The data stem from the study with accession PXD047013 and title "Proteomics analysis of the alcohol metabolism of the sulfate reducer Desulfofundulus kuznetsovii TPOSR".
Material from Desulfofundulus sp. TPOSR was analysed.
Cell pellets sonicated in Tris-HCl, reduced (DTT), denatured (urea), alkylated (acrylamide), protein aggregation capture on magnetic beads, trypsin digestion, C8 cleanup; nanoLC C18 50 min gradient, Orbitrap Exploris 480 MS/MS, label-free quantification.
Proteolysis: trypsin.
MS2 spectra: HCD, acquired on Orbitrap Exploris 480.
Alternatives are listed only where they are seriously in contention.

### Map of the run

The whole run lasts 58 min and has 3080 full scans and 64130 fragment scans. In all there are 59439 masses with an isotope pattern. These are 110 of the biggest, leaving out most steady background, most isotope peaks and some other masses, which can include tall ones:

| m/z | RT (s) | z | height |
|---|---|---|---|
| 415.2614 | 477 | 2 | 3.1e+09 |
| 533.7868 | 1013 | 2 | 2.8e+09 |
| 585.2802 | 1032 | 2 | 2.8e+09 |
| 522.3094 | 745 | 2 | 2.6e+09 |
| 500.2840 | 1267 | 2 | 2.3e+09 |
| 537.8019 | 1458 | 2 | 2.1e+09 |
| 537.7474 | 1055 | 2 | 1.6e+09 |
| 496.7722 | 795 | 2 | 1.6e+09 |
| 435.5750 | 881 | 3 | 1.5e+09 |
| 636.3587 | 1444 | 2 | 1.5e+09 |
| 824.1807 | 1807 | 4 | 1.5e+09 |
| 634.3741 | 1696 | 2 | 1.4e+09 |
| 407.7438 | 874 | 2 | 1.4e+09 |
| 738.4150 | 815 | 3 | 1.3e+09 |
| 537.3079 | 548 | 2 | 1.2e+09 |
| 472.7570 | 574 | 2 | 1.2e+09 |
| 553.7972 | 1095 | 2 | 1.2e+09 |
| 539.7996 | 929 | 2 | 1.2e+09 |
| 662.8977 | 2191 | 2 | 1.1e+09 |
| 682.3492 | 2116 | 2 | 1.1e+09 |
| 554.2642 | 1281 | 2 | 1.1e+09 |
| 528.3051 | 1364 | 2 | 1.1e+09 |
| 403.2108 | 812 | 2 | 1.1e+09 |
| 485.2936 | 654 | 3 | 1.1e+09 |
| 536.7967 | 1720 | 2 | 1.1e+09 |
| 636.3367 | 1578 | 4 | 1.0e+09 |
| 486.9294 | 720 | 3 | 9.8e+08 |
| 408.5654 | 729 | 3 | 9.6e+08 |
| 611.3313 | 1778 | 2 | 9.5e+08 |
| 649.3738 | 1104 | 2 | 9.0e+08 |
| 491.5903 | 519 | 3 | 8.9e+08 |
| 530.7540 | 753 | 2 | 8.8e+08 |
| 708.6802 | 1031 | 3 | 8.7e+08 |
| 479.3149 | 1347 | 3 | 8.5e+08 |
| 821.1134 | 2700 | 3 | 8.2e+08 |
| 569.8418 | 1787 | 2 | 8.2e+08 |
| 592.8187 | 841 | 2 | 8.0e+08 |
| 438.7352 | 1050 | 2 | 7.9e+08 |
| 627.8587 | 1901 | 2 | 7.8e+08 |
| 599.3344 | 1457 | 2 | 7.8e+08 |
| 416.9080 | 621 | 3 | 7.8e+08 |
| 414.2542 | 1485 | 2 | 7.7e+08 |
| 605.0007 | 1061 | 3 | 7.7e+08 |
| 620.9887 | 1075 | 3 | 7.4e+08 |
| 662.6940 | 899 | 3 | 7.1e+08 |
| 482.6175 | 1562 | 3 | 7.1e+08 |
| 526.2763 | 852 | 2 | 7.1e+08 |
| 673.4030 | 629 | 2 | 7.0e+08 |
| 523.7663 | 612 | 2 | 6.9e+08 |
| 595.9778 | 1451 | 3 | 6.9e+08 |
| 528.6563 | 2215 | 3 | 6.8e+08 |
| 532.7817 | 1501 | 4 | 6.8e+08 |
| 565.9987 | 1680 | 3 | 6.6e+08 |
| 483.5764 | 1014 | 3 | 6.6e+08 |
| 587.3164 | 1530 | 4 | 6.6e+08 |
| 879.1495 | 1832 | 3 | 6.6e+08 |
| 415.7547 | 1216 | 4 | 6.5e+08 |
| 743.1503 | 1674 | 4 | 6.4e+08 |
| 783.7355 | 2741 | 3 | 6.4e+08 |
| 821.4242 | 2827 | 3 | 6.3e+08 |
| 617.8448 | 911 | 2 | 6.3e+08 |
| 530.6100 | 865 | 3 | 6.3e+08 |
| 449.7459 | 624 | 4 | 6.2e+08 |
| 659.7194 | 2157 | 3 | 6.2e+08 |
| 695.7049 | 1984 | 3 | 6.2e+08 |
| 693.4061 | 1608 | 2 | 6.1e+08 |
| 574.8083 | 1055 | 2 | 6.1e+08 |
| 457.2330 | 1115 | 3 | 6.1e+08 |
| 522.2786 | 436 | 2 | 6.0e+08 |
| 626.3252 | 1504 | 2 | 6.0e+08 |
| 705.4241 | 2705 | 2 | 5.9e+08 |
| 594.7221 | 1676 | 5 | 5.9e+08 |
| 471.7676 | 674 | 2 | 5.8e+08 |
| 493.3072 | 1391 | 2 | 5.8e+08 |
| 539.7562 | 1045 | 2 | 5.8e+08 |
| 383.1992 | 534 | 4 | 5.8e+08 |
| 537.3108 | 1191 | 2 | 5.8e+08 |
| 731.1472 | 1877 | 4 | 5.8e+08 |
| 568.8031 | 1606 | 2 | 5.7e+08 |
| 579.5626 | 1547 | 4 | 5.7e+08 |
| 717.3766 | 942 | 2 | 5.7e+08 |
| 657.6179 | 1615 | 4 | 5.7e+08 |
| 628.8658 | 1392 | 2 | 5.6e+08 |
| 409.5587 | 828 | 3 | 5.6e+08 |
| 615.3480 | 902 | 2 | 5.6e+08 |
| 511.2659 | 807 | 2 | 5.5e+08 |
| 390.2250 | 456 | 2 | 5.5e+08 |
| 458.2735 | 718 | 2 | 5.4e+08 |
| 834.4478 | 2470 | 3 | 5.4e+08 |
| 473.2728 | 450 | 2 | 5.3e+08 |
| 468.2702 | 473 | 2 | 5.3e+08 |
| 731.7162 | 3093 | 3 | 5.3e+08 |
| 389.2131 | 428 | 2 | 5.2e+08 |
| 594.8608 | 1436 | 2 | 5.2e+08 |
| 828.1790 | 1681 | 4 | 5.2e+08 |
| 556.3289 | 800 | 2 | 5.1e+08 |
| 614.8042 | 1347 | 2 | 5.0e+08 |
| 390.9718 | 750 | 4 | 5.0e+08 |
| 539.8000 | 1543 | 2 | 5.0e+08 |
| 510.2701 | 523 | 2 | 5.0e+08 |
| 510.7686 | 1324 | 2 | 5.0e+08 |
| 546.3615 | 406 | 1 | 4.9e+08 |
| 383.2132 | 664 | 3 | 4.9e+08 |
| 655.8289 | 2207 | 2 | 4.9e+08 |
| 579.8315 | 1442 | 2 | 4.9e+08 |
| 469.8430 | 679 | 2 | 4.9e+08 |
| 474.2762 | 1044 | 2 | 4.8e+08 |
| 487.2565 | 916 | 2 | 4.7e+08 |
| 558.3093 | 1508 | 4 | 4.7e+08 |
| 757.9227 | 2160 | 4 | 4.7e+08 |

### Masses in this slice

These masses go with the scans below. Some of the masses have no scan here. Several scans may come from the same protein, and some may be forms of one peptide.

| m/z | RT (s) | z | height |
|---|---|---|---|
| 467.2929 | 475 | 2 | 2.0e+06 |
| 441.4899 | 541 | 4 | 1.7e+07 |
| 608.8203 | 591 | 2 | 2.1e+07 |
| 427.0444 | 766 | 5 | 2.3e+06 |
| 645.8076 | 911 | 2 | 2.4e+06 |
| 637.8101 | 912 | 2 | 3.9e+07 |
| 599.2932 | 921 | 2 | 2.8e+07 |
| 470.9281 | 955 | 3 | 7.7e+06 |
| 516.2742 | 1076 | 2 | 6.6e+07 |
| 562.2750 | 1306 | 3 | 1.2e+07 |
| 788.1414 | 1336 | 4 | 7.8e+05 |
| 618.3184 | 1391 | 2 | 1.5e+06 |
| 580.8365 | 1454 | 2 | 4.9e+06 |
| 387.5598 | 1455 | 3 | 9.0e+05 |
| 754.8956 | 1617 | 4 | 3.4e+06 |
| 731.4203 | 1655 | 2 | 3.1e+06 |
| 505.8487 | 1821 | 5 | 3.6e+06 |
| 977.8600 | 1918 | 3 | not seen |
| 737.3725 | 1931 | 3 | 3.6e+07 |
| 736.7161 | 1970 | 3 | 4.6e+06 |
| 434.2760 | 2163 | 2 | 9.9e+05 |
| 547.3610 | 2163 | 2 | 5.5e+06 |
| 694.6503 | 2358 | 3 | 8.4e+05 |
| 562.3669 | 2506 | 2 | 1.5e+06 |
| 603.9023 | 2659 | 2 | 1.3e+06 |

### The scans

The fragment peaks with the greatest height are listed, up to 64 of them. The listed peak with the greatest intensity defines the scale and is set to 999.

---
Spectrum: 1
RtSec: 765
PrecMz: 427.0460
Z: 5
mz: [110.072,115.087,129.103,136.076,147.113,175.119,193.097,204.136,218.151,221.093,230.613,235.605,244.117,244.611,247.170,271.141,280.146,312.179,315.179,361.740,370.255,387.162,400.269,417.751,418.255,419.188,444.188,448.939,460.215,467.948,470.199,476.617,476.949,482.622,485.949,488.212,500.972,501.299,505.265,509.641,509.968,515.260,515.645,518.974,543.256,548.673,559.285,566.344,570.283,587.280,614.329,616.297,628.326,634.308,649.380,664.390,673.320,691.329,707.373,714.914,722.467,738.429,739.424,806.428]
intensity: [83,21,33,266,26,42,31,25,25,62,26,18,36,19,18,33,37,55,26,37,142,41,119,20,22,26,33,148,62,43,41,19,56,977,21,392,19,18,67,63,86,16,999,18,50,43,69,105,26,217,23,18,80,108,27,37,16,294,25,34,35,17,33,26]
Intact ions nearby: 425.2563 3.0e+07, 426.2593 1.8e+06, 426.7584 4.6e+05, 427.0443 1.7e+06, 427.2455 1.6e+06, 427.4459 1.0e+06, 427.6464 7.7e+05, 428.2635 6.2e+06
Ion assignments:
mz,ion
175.119,y(1) +R
370.255,y(6)²⁺
247.170,y(6)³⁺
566.344,y(10)²⁺
448.939,y(12)³⁺ +GR
482.622,y(13)³⁺ +T
515.645,y(14)³⁺ +V
548.673,y(15)³⁺ +V
387.162,b(3) +DRD
488.212,b(4) +T
244.611,b(4)²⁺
587.280,b(5) +V
628.326,b(12)²⁺
722.467,y(6)-NH3
361.740,y(6)-NH3²⁺
664.390,y(12)-NH3²⁺
714.914,y(13)-NH3²⁺
470.199,b(4)-H2O
235.605,b(4)-H2O²⁺
460.215,a(4)
559.285,a(5)
315.179,internal TGR
110.072,H immonium
Peptide candidates:
#1 DRDTVVTGRPTGHPVRVLR [99%]

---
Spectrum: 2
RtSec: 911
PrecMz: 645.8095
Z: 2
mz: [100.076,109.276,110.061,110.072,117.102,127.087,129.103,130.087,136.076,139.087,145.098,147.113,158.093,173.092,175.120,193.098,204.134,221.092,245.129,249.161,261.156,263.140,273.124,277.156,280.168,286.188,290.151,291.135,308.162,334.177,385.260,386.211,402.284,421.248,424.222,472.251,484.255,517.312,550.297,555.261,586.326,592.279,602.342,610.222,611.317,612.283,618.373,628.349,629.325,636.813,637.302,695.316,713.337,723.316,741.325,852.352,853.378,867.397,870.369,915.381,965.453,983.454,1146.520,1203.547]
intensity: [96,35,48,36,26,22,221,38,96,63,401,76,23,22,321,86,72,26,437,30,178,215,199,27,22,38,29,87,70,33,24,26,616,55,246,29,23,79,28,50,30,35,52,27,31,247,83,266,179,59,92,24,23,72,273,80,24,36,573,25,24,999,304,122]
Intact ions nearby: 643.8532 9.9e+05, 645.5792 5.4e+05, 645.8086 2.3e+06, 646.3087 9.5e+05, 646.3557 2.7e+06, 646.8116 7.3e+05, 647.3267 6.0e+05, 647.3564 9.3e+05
Ion assignments:
mz,ion
147.113,y(1) +K
204.134,y(2) +G
261.156,y(3) +G
424.222,y(4) +Y
867.397,b(7)
129.103,y(1)-H2O
130.087,y(1)-NH3
637.302,p-NH3²⁺
136.076,Y immonium
Peptide candidates:
#1 KYIEEGM[Oxidation]YGGK [90%]

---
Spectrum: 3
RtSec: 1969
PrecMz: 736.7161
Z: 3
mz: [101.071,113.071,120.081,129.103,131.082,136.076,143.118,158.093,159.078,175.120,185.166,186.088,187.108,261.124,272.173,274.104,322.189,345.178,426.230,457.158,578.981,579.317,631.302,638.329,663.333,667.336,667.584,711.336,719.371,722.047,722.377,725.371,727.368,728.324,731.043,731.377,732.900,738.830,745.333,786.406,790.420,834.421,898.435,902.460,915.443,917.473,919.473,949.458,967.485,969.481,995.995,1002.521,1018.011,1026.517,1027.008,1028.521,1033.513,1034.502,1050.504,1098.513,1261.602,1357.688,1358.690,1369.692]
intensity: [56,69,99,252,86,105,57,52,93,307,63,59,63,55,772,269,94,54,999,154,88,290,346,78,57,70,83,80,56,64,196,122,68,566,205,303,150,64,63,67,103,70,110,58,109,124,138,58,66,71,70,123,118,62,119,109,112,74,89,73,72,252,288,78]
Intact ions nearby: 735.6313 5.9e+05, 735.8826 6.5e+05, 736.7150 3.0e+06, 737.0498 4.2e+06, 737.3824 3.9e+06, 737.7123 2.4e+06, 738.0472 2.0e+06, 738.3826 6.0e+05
Ion assignments: no assignments
Peptide candidates: not identified

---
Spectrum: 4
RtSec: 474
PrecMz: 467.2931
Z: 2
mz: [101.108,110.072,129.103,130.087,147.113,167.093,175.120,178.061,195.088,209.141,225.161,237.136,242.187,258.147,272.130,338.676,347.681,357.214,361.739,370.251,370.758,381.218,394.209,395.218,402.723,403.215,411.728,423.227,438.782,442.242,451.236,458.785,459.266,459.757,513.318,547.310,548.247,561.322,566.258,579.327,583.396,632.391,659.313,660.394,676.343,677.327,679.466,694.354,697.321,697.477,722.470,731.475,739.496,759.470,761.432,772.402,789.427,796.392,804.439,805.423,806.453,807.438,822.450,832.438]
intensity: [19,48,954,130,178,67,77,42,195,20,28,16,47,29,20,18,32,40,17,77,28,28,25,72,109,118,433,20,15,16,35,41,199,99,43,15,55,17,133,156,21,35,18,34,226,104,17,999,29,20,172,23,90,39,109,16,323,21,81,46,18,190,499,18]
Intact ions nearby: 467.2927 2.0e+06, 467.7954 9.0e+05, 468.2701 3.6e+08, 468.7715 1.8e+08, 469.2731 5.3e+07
Ion assignments:
mz,ion
175.120,y(1) +R
739.496,y(6)
370.251,y(6)²⁺
438.782,y(7)²⁺ +H
195.088,b(2) +GH
547.310,b(5) +PVR
759.470,b(7) +VL
722.470,y(6)-NH3
361.739,y(6)-NH3²⁺
167.093,a(2)
731.475,a(7)
110.072,H immonium
Peptide candidates:
#1 GHPVRVLR [50%]

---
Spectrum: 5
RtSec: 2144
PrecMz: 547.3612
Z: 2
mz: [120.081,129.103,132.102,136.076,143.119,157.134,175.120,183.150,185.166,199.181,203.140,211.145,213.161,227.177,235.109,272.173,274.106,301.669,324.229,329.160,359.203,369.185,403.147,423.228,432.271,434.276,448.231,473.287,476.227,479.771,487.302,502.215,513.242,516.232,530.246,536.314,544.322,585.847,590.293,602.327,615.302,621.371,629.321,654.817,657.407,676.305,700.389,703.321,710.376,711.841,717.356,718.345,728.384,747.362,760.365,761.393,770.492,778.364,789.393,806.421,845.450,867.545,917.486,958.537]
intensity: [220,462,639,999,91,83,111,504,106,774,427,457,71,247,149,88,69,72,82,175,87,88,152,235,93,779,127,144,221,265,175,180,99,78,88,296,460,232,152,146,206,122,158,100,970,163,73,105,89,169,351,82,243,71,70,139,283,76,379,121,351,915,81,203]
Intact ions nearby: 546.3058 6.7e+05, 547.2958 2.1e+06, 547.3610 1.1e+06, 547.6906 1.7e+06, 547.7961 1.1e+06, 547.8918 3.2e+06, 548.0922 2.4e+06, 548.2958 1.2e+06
Ion assignments:
mz,ion
175.120,y(1) +R
473.287,y(4) +NIA
544.322,y(5) +A
657.407,y(6) +I
770.492,y(7) +L
867.545,y(8) +P
434.276,y(8)²⁺
227.177,b(2) +II
324.229,b(3) +P
199.181,a(2)
Peptide candidates:
#1 IIPLIANIAR [99%]

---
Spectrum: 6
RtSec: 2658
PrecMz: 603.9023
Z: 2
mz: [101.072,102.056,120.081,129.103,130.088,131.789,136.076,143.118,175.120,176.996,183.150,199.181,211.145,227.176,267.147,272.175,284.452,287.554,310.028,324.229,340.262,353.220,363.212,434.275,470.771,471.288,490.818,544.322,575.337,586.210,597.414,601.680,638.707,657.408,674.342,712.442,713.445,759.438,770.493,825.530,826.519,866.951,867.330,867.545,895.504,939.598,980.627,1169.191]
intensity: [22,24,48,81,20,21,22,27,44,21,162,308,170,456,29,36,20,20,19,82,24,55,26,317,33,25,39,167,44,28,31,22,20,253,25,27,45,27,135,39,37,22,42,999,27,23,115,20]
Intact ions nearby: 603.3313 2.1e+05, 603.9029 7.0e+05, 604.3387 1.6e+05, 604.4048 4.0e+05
Against scan 5, the neutral mass is about 113.08 Da heavier. The peaks in common include scan 5's b(2), y(1), y(5), y(6), y(7), y(8) and y(8)²⁺.
Ion assignments:
mz,ion
175.120,y(1) +R
544.322,y(5)
657.408,y(6) +I
770.493,y(7) +L
867.545,y(8) +P
434.275,y(8)²⁺
980.627,y(9) +I
490.818,y(9)²⁺
227.176,b(2) +LI
340.262,b(3) +I
199.181,a(2)
183.150,internal IP-CO
211.145,internal IP
324.229,internal IIP
Peptide candidates:
#1 LIIPLIANIAR [99%]

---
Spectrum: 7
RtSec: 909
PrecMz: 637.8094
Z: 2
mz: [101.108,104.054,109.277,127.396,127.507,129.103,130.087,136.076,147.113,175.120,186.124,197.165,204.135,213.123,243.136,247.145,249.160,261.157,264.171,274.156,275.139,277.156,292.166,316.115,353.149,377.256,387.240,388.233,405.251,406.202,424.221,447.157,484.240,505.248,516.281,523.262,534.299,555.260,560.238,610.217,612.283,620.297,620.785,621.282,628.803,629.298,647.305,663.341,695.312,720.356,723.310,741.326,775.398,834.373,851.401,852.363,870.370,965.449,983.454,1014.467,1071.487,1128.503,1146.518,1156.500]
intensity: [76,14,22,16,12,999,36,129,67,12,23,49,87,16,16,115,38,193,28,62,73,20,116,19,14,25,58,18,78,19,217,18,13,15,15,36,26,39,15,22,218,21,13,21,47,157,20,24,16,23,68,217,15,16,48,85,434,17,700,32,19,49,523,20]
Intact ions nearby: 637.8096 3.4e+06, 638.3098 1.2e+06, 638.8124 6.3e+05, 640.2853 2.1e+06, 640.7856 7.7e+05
Compared with scan 2, the neutral mass is about 16.00 Da lighter. Recurring here: that scan's y(1), y(2), y(3) and y(4). Shifted by that mass: scan 2's b(7) to 851.401.
Ion assignments:
mz,ion
147.113,y(1) +K
204.135,y(2) +G
261.157,y(3) +G
424.221,y(4) +Y
555.260,y(5) +M
612.283,y(6) +G
741.326,y(7) +E
870.370,y(8) +E
983.454,y(9) +I
1146.518,y(10) +Y
292.166,b(2) +KY
405.251,b(3) +I
534.299,b(4) +E
663.341,b(5) +E
720.356,b(6) +G
851.401,b(7) +M
1014.467,b(8) +Y
1071.487,b(9) +G
1128.503,b(10) +G
129.103,y(1)-H2O
130.087,y(1)-NH3
186.124,y(2)-H2O
723.310,y(7)-H2O
852.363,y(8)-H2O
965.449,y(9)-H2O
274.156,b(2)-H2O
275.139,b(2)-NH3
387.240,b(3)-H2O
516.281,b(4)-H2O
834.373,b(7)-NH3
101.108,a(1)
264.171,a(2)
377.256,a(3)
628.803,p-H2O²⁺
629.298,p-NH3²⁺
243.136,internal IE
249.160,internal YI-CO
277.156,internal YI
316.115,internal EEG
406.202,internal YIE
447.157,internal EEGM
104.054,M immonium
136.076,Y immonium
Peptide candidates:
#1 KYIEEGMYGGK [99%]

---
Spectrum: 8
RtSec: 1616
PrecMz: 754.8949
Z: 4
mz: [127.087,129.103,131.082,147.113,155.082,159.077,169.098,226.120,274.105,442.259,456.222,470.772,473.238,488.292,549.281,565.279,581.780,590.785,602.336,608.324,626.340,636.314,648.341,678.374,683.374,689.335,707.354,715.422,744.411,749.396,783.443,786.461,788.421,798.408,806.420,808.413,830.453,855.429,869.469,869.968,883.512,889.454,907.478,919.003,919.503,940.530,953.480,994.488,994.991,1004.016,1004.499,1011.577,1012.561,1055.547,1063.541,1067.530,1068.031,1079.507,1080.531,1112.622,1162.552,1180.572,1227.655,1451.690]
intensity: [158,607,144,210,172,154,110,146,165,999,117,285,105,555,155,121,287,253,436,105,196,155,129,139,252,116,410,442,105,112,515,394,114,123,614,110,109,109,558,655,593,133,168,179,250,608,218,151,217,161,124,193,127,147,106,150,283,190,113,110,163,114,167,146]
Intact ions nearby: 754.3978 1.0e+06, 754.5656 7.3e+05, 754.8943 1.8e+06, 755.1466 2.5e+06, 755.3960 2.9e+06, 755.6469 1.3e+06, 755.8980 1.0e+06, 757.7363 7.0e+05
Ion assignments:
mz,ion
147.113,y(1) +K
488.292,y(4) +PMI
602.336,y(5) +N
715.422,y(6) +I
786.461,y(7) +A
883.512,y(8) +P
442.259,y(8)²⁺
940.530,y(9) +G
470.772,y(9)²⁺
1011.577,y(10) +A
1112.622,y(11) +T
1227.655,y(12) +D
678.374,y(13)²⁺ +K
783.443,y(15)²⁺ +PL
869.469,y(17)²⁺ +GD
919.003,y(18)²⁺ +V
1055.547,y(21)²⁺ +GDT
159.077,b(2) +GT
565.279,b(6)
636.314,b(7) +A
707.354,b(8) +A
806.420,b(9) +V
907.478,b(10) +T
1079.507,b(12) +GD
1180.572,b(13) +T
590.785,b(13)²⁺
1451.690,b(16) +VGD
1067.530,b(23)²⁺
129.103,y(1)-H2O
689.335,b(8)-H2O
788.421,b(9)-H2O
889.454,b(10)-H2O
1162.552,b(13)-H2O
581.780,b(13)-H2O²⁺
994.488,b(21)-H2O²⁺
994.991,b(21)-NH3²⁺
131.082,a(2)
127.087,internal GP-CO
155.082,internal GP
169.098,internal PA
226.120,internal AGP
274.105,internal TGD
549.281,internal PTHAAA
869.968,y(17)²⁺+i
919.503,y(18)²⁺+i
1068.031,b(23)²⁺+i
Peptide candidates:
#1 GTPTHAAAVTGDTVGDPLKDTAGPAINPMIK [99%]

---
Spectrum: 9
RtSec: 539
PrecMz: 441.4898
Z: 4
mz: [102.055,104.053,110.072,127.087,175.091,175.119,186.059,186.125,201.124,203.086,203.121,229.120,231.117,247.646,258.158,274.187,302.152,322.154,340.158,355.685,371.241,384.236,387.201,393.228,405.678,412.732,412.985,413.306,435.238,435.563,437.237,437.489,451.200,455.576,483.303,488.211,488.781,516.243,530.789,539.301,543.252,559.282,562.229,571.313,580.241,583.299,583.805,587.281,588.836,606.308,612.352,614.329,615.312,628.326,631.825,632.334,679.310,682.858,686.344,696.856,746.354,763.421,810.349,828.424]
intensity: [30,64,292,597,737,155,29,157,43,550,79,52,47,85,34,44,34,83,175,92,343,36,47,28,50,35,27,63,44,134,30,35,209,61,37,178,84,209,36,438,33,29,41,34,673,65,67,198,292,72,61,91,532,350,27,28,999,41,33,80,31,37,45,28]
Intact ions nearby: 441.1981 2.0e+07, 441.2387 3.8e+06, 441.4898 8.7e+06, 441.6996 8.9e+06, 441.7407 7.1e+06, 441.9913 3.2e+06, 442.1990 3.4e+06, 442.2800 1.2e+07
Compared with scan 1, the neutral mass is about 368.26 Da lighter. Recurring here: scan 1's b(4), b(5), b(12)²⁺ and y(1). Moved by the same mass, divided by the ion's charge: that scan's y(6)²⁺ to 186.125 (y(3)²⁺ here).
Ion assignments:
mz,ion
175.119,y(1) +R
274.187,y(2) +V
371.241,y(3) +P
186.125,y(3)²⁺
763.421,y(7)
488.781,y(9)²⁺ +GR
539.301,y(10)²⁺ +T
588.836,y(11)²⁺ +V
412.732,y(15)⁴⁺
488.211,b(4)
587.281,b(5) +V
686.344,b(6) +V
628.326,b(12)²⁺
696.856,b(13)²⁺ +H
530.789,y(10)-NH3²⁺
559.282,a(5)
437.237,p-NH3⁴⁺
110.072,H immonium
412.985,y(15)⁴⁺+i
437.489,p-NH3⁴⁺+i
Peptide candidates:
#1 DRDTVVTGRPTGHPVR [99%]
Another precursor seems to contribute: AMVEEM[Oxidation]R (2+, m/z 441.20): b(2) 203.086, b(3) 302.152, y(2) 322.154, y(3) 451.200, y(4) 580.241, y(5) 679.310, y(6) 810.349

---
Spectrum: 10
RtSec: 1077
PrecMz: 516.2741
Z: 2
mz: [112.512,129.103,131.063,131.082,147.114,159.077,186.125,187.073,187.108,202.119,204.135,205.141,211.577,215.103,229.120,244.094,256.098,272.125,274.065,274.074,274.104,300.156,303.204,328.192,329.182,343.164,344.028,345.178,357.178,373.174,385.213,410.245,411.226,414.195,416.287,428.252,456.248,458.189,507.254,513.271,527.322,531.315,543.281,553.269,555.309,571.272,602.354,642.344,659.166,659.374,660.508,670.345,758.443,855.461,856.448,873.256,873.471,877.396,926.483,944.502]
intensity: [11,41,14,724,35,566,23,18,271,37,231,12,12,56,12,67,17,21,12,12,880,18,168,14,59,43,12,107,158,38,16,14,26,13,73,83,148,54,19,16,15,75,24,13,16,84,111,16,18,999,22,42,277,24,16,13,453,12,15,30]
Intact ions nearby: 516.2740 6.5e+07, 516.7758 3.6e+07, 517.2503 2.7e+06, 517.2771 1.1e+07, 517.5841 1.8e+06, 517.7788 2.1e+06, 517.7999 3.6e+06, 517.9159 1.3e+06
Ion assignments:
mz,ion
147.114,y(1) +K
204.135,y(2) +G
303.204,y(3) +V
416.287,y(4) +L
531.315,y(5) +D
602.354,y(6) +A
659.374,y(7) +G
758.443,y(8) +V
873.471,y(9) +D
944.502,y(10) +A
159.077,b(2) +SA
274.104,b(3) +D
373.174,b(4) +V
129.103,y(1)-H2O
186.125,y(2)-H2O
187.108,y(2)-NH3
642.344,y(7)-NH3
855.461,y(9)-H2O
856.448,y(9)-NH3
131.082,a(2)
345.178,a(4)
187.073,internal AD
215.103,internal DV
229.120,internal DL
244.094,internal GAD
272.125,internal DVG
300.156,internal ADL
343.164,internal ADVG
357.178,internal GADL
205.141,y(2)+i
Peptide candidates:
#1 SADVGADLVGK [99%]

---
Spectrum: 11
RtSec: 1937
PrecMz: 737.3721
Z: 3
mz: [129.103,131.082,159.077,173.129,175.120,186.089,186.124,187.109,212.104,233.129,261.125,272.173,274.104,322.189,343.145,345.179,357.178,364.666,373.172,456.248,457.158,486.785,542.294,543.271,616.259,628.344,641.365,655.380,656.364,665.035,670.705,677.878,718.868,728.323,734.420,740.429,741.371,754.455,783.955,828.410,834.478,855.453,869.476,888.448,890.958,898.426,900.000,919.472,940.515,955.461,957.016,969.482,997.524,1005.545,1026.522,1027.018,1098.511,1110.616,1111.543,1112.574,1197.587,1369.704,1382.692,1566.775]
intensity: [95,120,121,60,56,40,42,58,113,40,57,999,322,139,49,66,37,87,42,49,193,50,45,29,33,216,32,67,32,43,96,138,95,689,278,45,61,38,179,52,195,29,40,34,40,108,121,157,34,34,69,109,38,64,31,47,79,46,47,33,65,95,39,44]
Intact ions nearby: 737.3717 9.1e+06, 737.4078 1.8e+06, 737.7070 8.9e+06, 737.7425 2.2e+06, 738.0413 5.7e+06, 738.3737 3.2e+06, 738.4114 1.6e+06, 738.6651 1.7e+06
Relative to scan 10, the neutral mass is about 1178.56 Da heavier. Recurring here: that scan's b(2), b(3) and b(4). Shifted by that mass: scan 10's y(2) to 1382.692 (y(13) here).
Ion assignments:
mz,ion
175.120,y(1) +R
272.173,y(2) +P
728.323,y(6)
364.666,y(6)²⁺
898.426,y(8) +GI
969.482,y(9) +A
1098.511,y(10) +E
1197.587,y(11) +V
1382.692,y(13) +GK
855.453,y(16)²⁺ +DLV
890.958,y(17)²⁺ +A
919.472,y(18)²⁺ +G
1026.522,y(20)²⁺ +DV
159.077,b(2) +SA
274.104,b(3) +D
373.172,b(4) +V
616.259,b(7) +GAD
828.410,b(9) +LV
1369.704,b(15)
131.082,a(2)
345.179,a(4)
186.124,internal GK
357.178,internal GADL
457.158,internal PEDD
1027.018,y(20)²⁺+i
Peptide candidates:
#1 SADVGADLVGKVEAGIPEDDPR [99%]

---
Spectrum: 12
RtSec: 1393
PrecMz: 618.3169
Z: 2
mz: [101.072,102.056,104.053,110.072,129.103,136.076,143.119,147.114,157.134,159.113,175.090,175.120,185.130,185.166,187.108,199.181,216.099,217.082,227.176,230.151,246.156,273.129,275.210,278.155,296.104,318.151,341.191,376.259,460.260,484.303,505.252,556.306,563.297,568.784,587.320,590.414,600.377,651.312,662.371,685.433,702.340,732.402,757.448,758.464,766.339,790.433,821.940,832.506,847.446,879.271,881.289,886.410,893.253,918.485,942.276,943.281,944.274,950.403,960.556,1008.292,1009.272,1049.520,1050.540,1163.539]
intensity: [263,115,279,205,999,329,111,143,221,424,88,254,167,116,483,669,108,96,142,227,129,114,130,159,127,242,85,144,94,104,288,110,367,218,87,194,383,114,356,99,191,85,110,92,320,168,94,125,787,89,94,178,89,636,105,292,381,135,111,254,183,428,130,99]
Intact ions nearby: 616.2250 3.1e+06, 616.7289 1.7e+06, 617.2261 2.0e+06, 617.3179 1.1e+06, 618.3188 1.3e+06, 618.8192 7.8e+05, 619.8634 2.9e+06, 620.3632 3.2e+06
Ion assignments:
mz,ion
175.120,y(1) +R
563.297,y(5)
662.371,y(6) +V
790.433,y(7) +Q
847.446,y(8) +G
918.485,y(9) +A
1049.520,y(10) +M
187.108,b(2) +SV
318.151,b(3) +M
159.113,a(2)
101.072,Q immonium
104.053,M immonium
Peptide candidates:
#1 SVMAGQVSAMVR [99%]

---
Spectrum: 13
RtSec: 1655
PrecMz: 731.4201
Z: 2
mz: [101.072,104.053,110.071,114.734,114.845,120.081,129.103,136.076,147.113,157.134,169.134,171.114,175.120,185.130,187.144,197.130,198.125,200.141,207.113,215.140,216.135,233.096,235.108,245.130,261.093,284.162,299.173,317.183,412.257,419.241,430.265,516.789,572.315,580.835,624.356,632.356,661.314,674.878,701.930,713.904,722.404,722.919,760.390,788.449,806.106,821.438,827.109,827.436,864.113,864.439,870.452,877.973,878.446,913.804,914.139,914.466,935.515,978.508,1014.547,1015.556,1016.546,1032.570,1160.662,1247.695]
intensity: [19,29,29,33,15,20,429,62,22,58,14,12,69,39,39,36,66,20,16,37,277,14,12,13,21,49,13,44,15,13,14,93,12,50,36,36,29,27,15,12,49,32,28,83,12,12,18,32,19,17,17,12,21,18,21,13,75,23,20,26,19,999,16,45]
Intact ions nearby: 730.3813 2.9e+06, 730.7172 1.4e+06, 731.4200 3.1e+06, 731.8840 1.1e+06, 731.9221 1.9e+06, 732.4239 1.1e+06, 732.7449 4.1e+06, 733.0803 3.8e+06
Ion assignments:
mz,ion
175.120,y(1) +R
419.241,y(3) +ML
632.356,y(5) +NV
788.449,y(7) +GV
935.515,y(8) +F
1032.570,y(9) +P
516.789,y(9)²⁺
1160.662,y(10) +K
580.835,y(10)²⁺
1247.695,y(11) +S
624.356,y(11)²⁺
674.878,y(12)²⁺ +T
215.140,b(2) +LT
430.265,b(4) +SK
572.315,y(10)-NH3²⁺
197.130,b(2)-H2O
284.162,b(3)-H2O
412.257,b(4)-H2O
187.144,a(2)
722.404,p-H2O²⁺
198.125,internal SK-H2O
216.135,internal SK
245.130,internal PF
299.173,internal TSK-H2O
317.183,internal TSK
104.053,M immonium
120.081,F immonium
Peptide candidates:
#1 LTSKPFGVNVMLR [99%]

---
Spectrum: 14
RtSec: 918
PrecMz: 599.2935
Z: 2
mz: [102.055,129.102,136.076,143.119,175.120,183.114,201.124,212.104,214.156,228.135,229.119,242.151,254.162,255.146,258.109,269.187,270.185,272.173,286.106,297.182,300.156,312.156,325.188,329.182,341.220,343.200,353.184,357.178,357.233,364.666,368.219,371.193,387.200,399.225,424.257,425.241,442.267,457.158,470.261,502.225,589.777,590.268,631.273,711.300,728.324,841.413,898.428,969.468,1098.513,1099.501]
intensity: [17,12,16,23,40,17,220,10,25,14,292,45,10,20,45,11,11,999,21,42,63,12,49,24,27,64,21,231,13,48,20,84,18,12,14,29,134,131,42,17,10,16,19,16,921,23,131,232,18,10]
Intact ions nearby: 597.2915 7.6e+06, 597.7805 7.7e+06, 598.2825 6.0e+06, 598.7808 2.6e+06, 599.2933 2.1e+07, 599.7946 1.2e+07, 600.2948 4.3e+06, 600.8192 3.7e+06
Relative to scan 11, this peptide measures about 1012.52 Da lighter. Recurring here: scan 11's y(1), y(2), y(6), y(6)²⁺, y(8), y(9) and y(10). Moved by the same mass: that scan's b(15) to 357.178 (b(4) here).
Ion assignments:
mz,ion
175.120,y(1) +R
272.173,y(2) +P
387.200,y(3) +D
502.225,y(4) +D
631.273,y(5) +E
728.324,y(6) +P
364.666,y(6)²⁺
841.413,y(7) +I
898.428,y(8) +G
969.468,y(9) +A
1098.513,y(10) +E
229.119,b(2) +VE
300.156,b(3) +A
357.178,b(4) +G
470.261,b(5) +I
254.162,y(2)-H2O
255.146,y(2)-NH3
711.300,y(6)-NH3
201.124,a(2)
329.182,a(4)
442.267,a(5)
242.151,internal AGI
258.109,internal EAG
371.193,internal EAGI
457.158,internal PEDD
102.055,E immonium
Peptide candidates:
#1 VEAGIPEDDPR [99%]

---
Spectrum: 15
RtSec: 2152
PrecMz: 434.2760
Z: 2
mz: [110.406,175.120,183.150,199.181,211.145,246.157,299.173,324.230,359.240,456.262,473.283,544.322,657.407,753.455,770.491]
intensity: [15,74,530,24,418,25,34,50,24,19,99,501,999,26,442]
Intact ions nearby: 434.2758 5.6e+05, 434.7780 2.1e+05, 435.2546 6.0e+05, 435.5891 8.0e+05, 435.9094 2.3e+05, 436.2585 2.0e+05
Relative to scan 5, this peptide measures about 226.17 Da lighter. The two peak together, so the shorter may have broken off the longer in the ion source. Recurring here: scan 5's y(1), y(4), y(5), y(6) and y(7).
Ion assignments:
mz,ion
175.120,y(1) +R
246.157,y(2) +A
359.240,y(3) +I
473.283,y(4) +N
544.322,y(5) +A
657.407,y(6) +I
770.491,y(7) +L
211.145,b(2) +PL
324.230,b(3) +I
456.262,y(4)-NH3
183.150,a(2)
299.173,internal IAN
Peptide candidates:
#1 PLIANIAR [99%]

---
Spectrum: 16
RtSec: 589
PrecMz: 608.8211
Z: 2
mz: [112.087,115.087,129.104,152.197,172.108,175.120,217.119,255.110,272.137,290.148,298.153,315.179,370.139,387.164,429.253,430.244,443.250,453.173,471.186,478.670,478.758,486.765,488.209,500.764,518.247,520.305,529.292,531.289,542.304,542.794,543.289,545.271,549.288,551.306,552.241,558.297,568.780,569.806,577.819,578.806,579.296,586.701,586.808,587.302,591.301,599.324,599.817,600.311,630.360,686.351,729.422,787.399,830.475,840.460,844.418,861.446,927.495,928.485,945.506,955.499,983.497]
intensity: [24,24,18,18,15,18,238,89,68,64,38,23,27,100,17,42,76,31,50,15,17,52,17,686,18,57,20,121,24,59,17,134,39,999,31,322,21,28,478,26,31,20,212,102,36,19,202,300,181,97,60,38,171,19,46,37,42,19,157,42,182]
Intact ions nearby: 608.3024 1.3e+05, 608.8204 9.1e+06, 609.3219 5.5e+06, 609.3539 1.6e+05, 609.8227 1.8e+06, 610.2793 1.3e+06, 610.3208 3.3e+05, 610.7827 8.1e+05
Against scan 9, the neutral mass is about 546.30 Da lighter. Shared peaks include scan 9's b(4) and b(6). Shifted by that mass: scan 9's y(7) to 217.119 (y(2) here).
Ion assignments:
mz,ion
217.119,y(2) +PT
430.244,y(4) +GR
531.289,y(5) +T
630.360,y(6) +V
729.422,y(7) +V
830.475,y(8) +T
945.506,y(9) +D
551.306,y(10)²⁺ +R
272.137,b(2) +DR
387.164,b(3) +D
488.209,b(4) +T
686.351,b(6) +VV
787.399,b(7) +T
844.418,b(8) +G
500.764,b(9)²⁺ +R
549.288,b(10)²⁺ +P
927.495,y(9)-H2O
928.485,y(9)-NH3
542.304,y(10)-H2O²⁺
542.794,y(10)-NH3²⁺
255.110,b(2)-NH3
370.139,b(3)-NH3
471.186,b(4)-NH3
983.497,b(9)-NH3
599.817,p-H2O²⁺
600.311,p-NH3²⁺
315.179,internal TGR
112.087,R-NH3 immonium
Peptide candidates:
#1 DRDTVVTGRPT [99%]

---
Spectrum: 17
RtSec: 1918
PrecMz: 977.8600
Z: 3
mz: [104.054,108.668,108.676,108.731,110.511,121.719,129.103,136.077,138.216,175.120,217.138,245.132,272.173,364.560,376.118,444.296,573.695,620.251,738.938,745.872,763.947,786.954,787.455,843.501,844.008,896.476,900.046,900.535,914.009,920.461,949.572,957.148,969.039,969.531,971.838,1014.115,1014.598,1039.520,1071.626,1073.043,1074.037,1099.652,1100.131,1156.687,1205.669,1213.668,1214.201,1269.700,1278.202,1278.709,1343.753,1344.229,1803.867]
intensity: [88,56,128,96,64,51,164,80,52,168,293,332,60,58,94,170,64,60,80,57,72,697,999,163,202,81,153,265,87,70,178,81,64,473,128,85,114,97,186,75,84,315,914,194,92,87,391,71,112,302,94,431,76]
Ion assignments:
mz,ion
175.120,y(1) +R
444.296,y(4) +LGV
786.954,y(14)²⁺
843.501,y(15)²⁺ +L
900.046,y(16)²⁺ +I
949.572,y(17)²⁺ +V
1014.115,y(18)²⁺ +E
1071.626,y(19)²⁺ +N[Deamidated]
1100.131,y(20)²⁺ +G
1156.687,y(21)²⁺ +L
1214.201,y(22)²⁺ +D
1278.709,y(23)²⁺ +E
1344.229,y(24)²⁺ +M
245.132,b(2) +ML
620.251,b(5) +MED
1205.669,y(11)-NH3
1269.700,y(23)-H2O²⁺
217.138,a(2)
971.838,p-H2O³⁺
376.118,internal MED
104.054,M immonium
787.455,y(14)²⁺+i
844.008,y(15)²⁺+i
Peptide candidates:
#1 MLMEDLGN[Deamidated]EVILPPRPSKHTLDLGVR [80%]

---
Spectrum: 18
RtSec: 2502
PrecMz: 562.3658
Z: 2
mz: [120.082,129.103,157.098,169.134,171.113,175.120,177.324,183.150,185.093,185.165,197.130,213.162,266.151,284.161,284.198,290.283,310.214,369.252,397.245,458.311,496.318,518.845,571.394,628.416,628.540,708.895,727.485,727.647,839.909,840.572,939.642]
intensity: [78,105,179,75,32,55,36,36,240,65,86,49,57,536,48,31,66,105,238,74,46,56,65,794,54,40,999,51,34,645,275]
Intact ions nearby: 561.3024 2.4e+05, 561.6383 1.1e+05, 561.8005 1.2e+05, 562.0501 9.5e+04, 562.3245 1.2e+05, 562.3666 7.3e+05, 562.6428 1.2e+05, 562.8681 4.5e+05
Ion assignments:
mz,ion
175.120,y(1) +R
458.311,y(4) +LLG
571.394,y(5) +L
628.416,y(6) +G
727.485,y(7) +V
840.572,y(8) +I
939.642,y(9) +V
518.845,y(10)²⁺ +P
185.093,b(2) +SP
284.161,b(3) +V
397.245,b(4) +I
496.318,b(5) +V
266.151,b(3)-H2O
157.098,a(2)
369.252,a(4)
169.134,internal PV-CO
171.113,internal GL
185.165,internal VI-CO
197.130,internal PV
213.162,internal VI
284.198,internal GLL
310.214,internal PVI
Peptide candidates:
#1 SPVIVGLLLGR [99%]

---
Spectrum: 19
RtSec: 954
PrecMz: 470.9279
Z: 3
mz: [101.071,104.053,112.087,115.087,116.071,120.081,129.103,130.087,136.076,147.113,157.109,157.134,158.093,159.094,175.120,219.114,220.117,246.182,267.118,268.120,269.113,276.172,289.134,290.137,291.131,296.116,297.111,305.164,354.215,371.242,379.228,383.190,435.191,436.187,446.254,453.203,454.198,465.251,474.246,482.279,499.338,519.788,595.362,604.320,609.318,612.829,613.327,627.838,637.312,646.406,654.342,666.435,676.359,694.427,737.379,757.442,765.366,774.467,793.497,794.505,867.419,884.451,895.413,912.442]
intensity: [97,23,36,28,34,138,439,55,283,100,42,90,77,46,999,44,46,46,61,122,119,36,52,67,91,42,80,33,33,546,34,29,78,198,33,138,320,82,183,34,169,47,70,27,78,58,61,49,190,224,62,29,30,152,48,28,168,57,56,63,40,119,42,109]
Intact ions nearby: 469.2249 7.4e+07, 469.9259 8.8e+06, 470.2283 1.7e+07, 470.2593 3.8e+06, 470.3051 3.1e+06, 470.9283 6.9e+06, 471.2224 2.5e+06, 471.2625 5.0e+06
Ion assignments:
mz,ion
175.120,y(1) +R
371.242,y(3) +PV
499.338,y(4) +K
646.406,y(5) +F
774.467,y(6) +Q
627.838,y(10)²⁺
474.246,b(4)
637.312,b(5) +Y
765.366,b(6) +Q
383.190,b(6)²⁺
912.442,b(7) +F
157.109,y(1)-H2O
158.093,y(1)-NH3
354.215,y(3)-NH3
757.442,y(6)-NH3
379.228,y(6)-NH3²⁺
895.413,b(7)-NH3
446.254,a(4)
609.318,a(5)
737.379,a(6)
884.451,a(7)
465.251,p-NH3³⁺
276.172,internal FK
101.071,Q immonium
112.087,R-NH3 immonium
120.081,F immonium
136.076,Y immonium
Peptide candidates:
#1 RPGYYQFKPVR [99%]

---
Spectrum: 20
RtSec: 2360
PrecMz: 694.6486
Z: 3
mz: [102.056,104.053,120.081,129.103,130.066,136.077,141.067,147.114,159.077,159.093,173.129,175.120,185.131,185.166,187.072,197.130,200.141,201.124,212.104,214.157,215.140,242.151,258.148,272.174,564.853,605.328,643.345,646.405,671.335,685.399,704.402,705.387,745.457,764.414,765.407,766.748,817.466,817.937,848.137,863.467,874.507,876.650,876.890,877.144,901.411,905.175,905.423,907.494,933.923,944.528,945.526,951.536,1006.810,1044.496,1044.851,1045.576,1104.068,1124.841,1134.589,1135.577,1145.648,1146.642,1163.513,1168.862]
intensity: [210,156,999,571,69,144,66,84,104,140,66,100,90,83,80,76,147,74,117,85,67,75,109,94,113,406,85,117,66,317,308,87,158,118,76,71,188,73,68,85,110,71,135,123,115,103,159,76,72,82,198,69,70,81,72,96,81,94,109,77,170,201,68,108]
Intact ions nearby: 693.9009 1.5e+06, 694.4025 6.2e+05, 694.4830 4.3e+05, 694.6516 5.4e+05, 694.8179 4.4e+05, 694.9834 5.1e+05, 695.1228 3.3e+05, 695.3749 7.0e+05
Ion assignments: no assignments
Peptide candidates: unassigned

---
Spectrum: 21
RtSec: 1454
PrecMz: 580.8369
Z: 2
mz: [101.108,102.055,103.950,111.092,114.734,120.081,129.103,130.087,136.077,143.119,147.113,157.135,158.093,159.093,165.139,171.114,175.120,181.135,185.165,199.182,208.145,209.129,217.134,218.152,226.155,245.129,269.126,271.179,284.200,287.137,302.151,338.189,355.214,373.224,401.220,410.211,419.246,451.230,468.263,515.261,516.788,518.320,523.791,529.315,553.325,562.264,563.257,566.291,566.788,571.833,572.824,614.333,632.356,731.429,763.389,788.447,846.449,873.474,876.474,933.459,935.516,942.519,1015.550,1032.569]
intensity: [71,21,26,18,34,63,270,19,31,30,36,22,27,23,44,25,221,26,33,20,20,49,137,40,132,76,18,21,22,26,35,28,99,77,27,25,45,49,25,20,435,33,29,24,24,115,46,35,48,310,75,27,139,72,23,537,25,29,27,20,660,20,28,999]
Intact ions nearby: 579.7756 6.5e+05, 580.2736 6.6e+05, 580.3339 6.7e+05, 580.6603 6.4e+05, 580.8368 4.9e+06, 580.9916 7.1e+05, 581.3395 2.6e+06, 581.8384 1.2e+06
Against scan 13, the neutral mass is about 301.17 Da lighter. Shared peaks include that scan's y(1), y(3), y(5), y(7), y(8), y(9) and y(9)²⁺.
Ion assignments:
mz,ion
175.120,y(1) +R
419.246,y(3) +ML
632.356,y(5) +NV
731.429,y(6) +V
788.447,y(7) +G
935.516,y(8) +F
468.263,y(8)²⁺
1032.569,y(9) +P
516.788,y(9)²⁺
226.155,b(2) +KP
373.224,b(3) +F
529.315,b(5) +GV
873.474,b(8) +NVM
158.093,y(1)-NH3
271.179,y(2)-NH3
1015.550,y(9)-NH3
208.145,b(2)-H2O
209.129,b(2)-NH3
355.214,b(3)-H2O
101.108,a(1)
571.833,p-H2O²⁺
217.134,internal PF-CO
245.129,internal PF
302.151,internal PFG
401.220,internal PFGV
515.261,internal PFGVN
614.333,internal PFGVNV
120.081,F immonium
Peptide candidates:
#1 KPFGVNVMLR [99%]

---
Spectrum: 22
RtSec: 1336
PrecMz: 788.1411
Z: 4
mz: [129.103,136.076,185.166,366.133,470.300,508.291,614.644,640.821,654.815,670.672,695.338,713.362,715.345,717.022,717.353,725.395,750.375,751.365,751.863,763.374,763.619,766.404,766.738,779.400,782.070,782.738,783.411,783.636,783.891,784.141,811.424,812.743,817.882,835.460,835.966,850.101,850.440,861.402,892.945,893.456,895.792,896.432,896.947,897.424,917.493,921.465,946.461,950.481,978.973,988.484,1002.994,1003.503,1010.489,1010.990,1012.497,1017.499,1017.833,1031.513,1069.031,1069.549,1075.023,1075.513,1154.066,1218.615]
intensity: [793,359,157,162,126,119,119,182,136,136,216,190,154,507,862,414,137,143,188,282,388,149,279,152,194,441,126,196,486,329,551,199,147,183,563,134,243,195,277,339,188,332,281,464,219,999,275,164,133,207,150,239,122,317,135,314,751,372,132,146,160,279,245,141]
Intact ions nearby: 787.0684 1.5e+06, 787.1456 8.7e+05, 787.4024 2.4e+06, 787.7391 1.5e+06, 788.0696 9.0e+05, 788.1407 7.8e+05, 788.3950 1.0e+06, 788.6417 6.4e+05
Ion assignments:
mz,ion
508.291,y(4)
725.395,y(12)²⁺
811.424,y(14)²⁺ +GD
892.945,y(15)²⁺ +Y
921.465,y(16)²⁺ +G
614.644,y(16)³⁺
1002.994,y(17)²⁺ +Y
1031.513,y(18)²⁺ +G
1154.066,y(21)²⁺ +GST
850.101,y(23)³⁺ +LK
895.792,y(24)³⁺ +H
988.484,y(26)³⁺ +DY
1017.499,y(27)³⁺ +S
763.374,y(27)⁴⁺
715.345,b(6)
654.815,b(12)²⁺
783.636,p-H2O⁴⁺
783.891,p-NH3⁴⁺
366.133,internal SDY
470.300,internal LEKV
136.076,Y immonium
763.619,y(27)⁴⁺+i
784.141,p-NH3⁴⁺+i
850.440,y(23)³⁺+i
1003.503,y(17)²⁺+i
1017.833,y(27)³⁺+i
Peptide candidates:
#1 VSDYHLKGSTGYGYGDQGRETLEKVYAR [90%]

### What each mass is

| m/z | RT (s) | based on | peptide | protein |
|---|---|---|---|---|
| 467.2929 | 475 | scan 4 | GHPVRVLR (only a guess) | Probable nitronate monooxygenase (A0A1M6EL38), if the peptide is right |
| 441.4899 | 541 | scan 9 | DRDTVVTGRPTGHPVR | Probable nitronate monooxygenase (A0A1M6EL38) |
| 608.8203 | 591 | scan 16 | DRDTVVTGRPT | Probable nitronate monooxygenase (A0A1M6EL38) |
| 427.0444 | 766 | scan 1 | DRDTVVTGRPTGHPVRVLR | Probable nitronate monooxygenase (A0A1M6EL38) |
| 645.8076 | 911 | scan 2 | KYIEEGM[Oxidation]YGGK | hppA |
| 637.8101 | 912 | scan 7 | KYIEEGMYGGK | hppA |
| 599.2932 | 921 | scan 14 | VEAGIPEDDPR | hppA |
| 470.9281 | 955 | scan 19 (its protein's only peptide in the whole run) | RPGYYQFKPVR | truB (rests on one peptide) |
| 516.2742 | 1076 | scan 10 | SADVGADLVGK | hppA |
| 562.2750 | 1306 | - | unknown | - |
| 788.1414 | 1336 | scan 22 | VSDYHLKGSTGYGYGDQGRETLEKVYAR | Cystathionine beta-lyase family protein involved in aluminum resistance (A0A1M6BM43) |
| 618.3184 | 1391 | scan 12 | SVMAGQVSAMVR | Probable nitronate monooxygenase (A0A1M6EL38) |
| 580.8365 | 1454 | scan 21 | KPFGVNVMLR | Probable nitronate monooxygenase (A0A1M6EL38) |
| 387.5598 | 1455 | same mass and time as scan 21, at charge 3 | KPFGVNVMLR | Probable nitronate monooxygenase (A0A1M6EL38) |
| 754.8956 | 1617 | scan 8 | GTPTHAAAVTGDTVGDPLKDTAGPAINPMIK | hppA |
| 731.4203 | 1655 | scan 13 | LTSKPFGVNVMLR | Probable nitronate monooxygenase (A0A1M6EL38) |
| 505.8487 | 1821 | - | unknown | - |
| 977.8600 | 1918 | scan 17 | MLMEDLGN[Deamidated]EVILPPRPSKHTLDLGVR (uncertain) | Predicted nucleotide-binding protein, sugar kinase/HSP70/actin superfamily (A0A1M6LKE8), if the peptide is right |
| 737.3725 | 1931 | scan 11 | SADVGADLVGKVEAGIPEDDPR | hppA |
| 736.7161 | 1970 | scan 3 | unknown | - |
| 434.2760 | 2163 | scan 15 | PLIANIAR | hppA |
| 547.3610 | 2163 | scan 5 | IIPLIANIAR | hppA |
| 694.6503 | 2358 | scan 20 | unknown | - |
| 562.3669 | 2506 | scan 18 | SPVIVGLLLGR | hppA |
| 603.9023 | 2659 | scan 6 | LIIPLIANIAR | hppA |

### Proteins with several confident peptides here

- Scans 1, 9, 12, 13, 16 and 21: 6 peptides of Probable nitronate monooxygenase (SAMN02745219_01236, A0A1M6EL38, Desulfofundulus thermosubterraneus). These scans cover residues 42-54, 196-214 and 255-266 of its 297 residues. Scan 4 may belong here too.
- Scans 2, 5, 6, 7, 8, 10, 11, 14, 15 and 18: 9 peptides of K(+)-insensitive pyrophosphate-energized proton pump (hppA, A0A1M6C5N9, Desulfofundulus thermosubterraneus). These scans cover residues 179-200, 569-579, 612-653 and 661-671 of its 671 residues.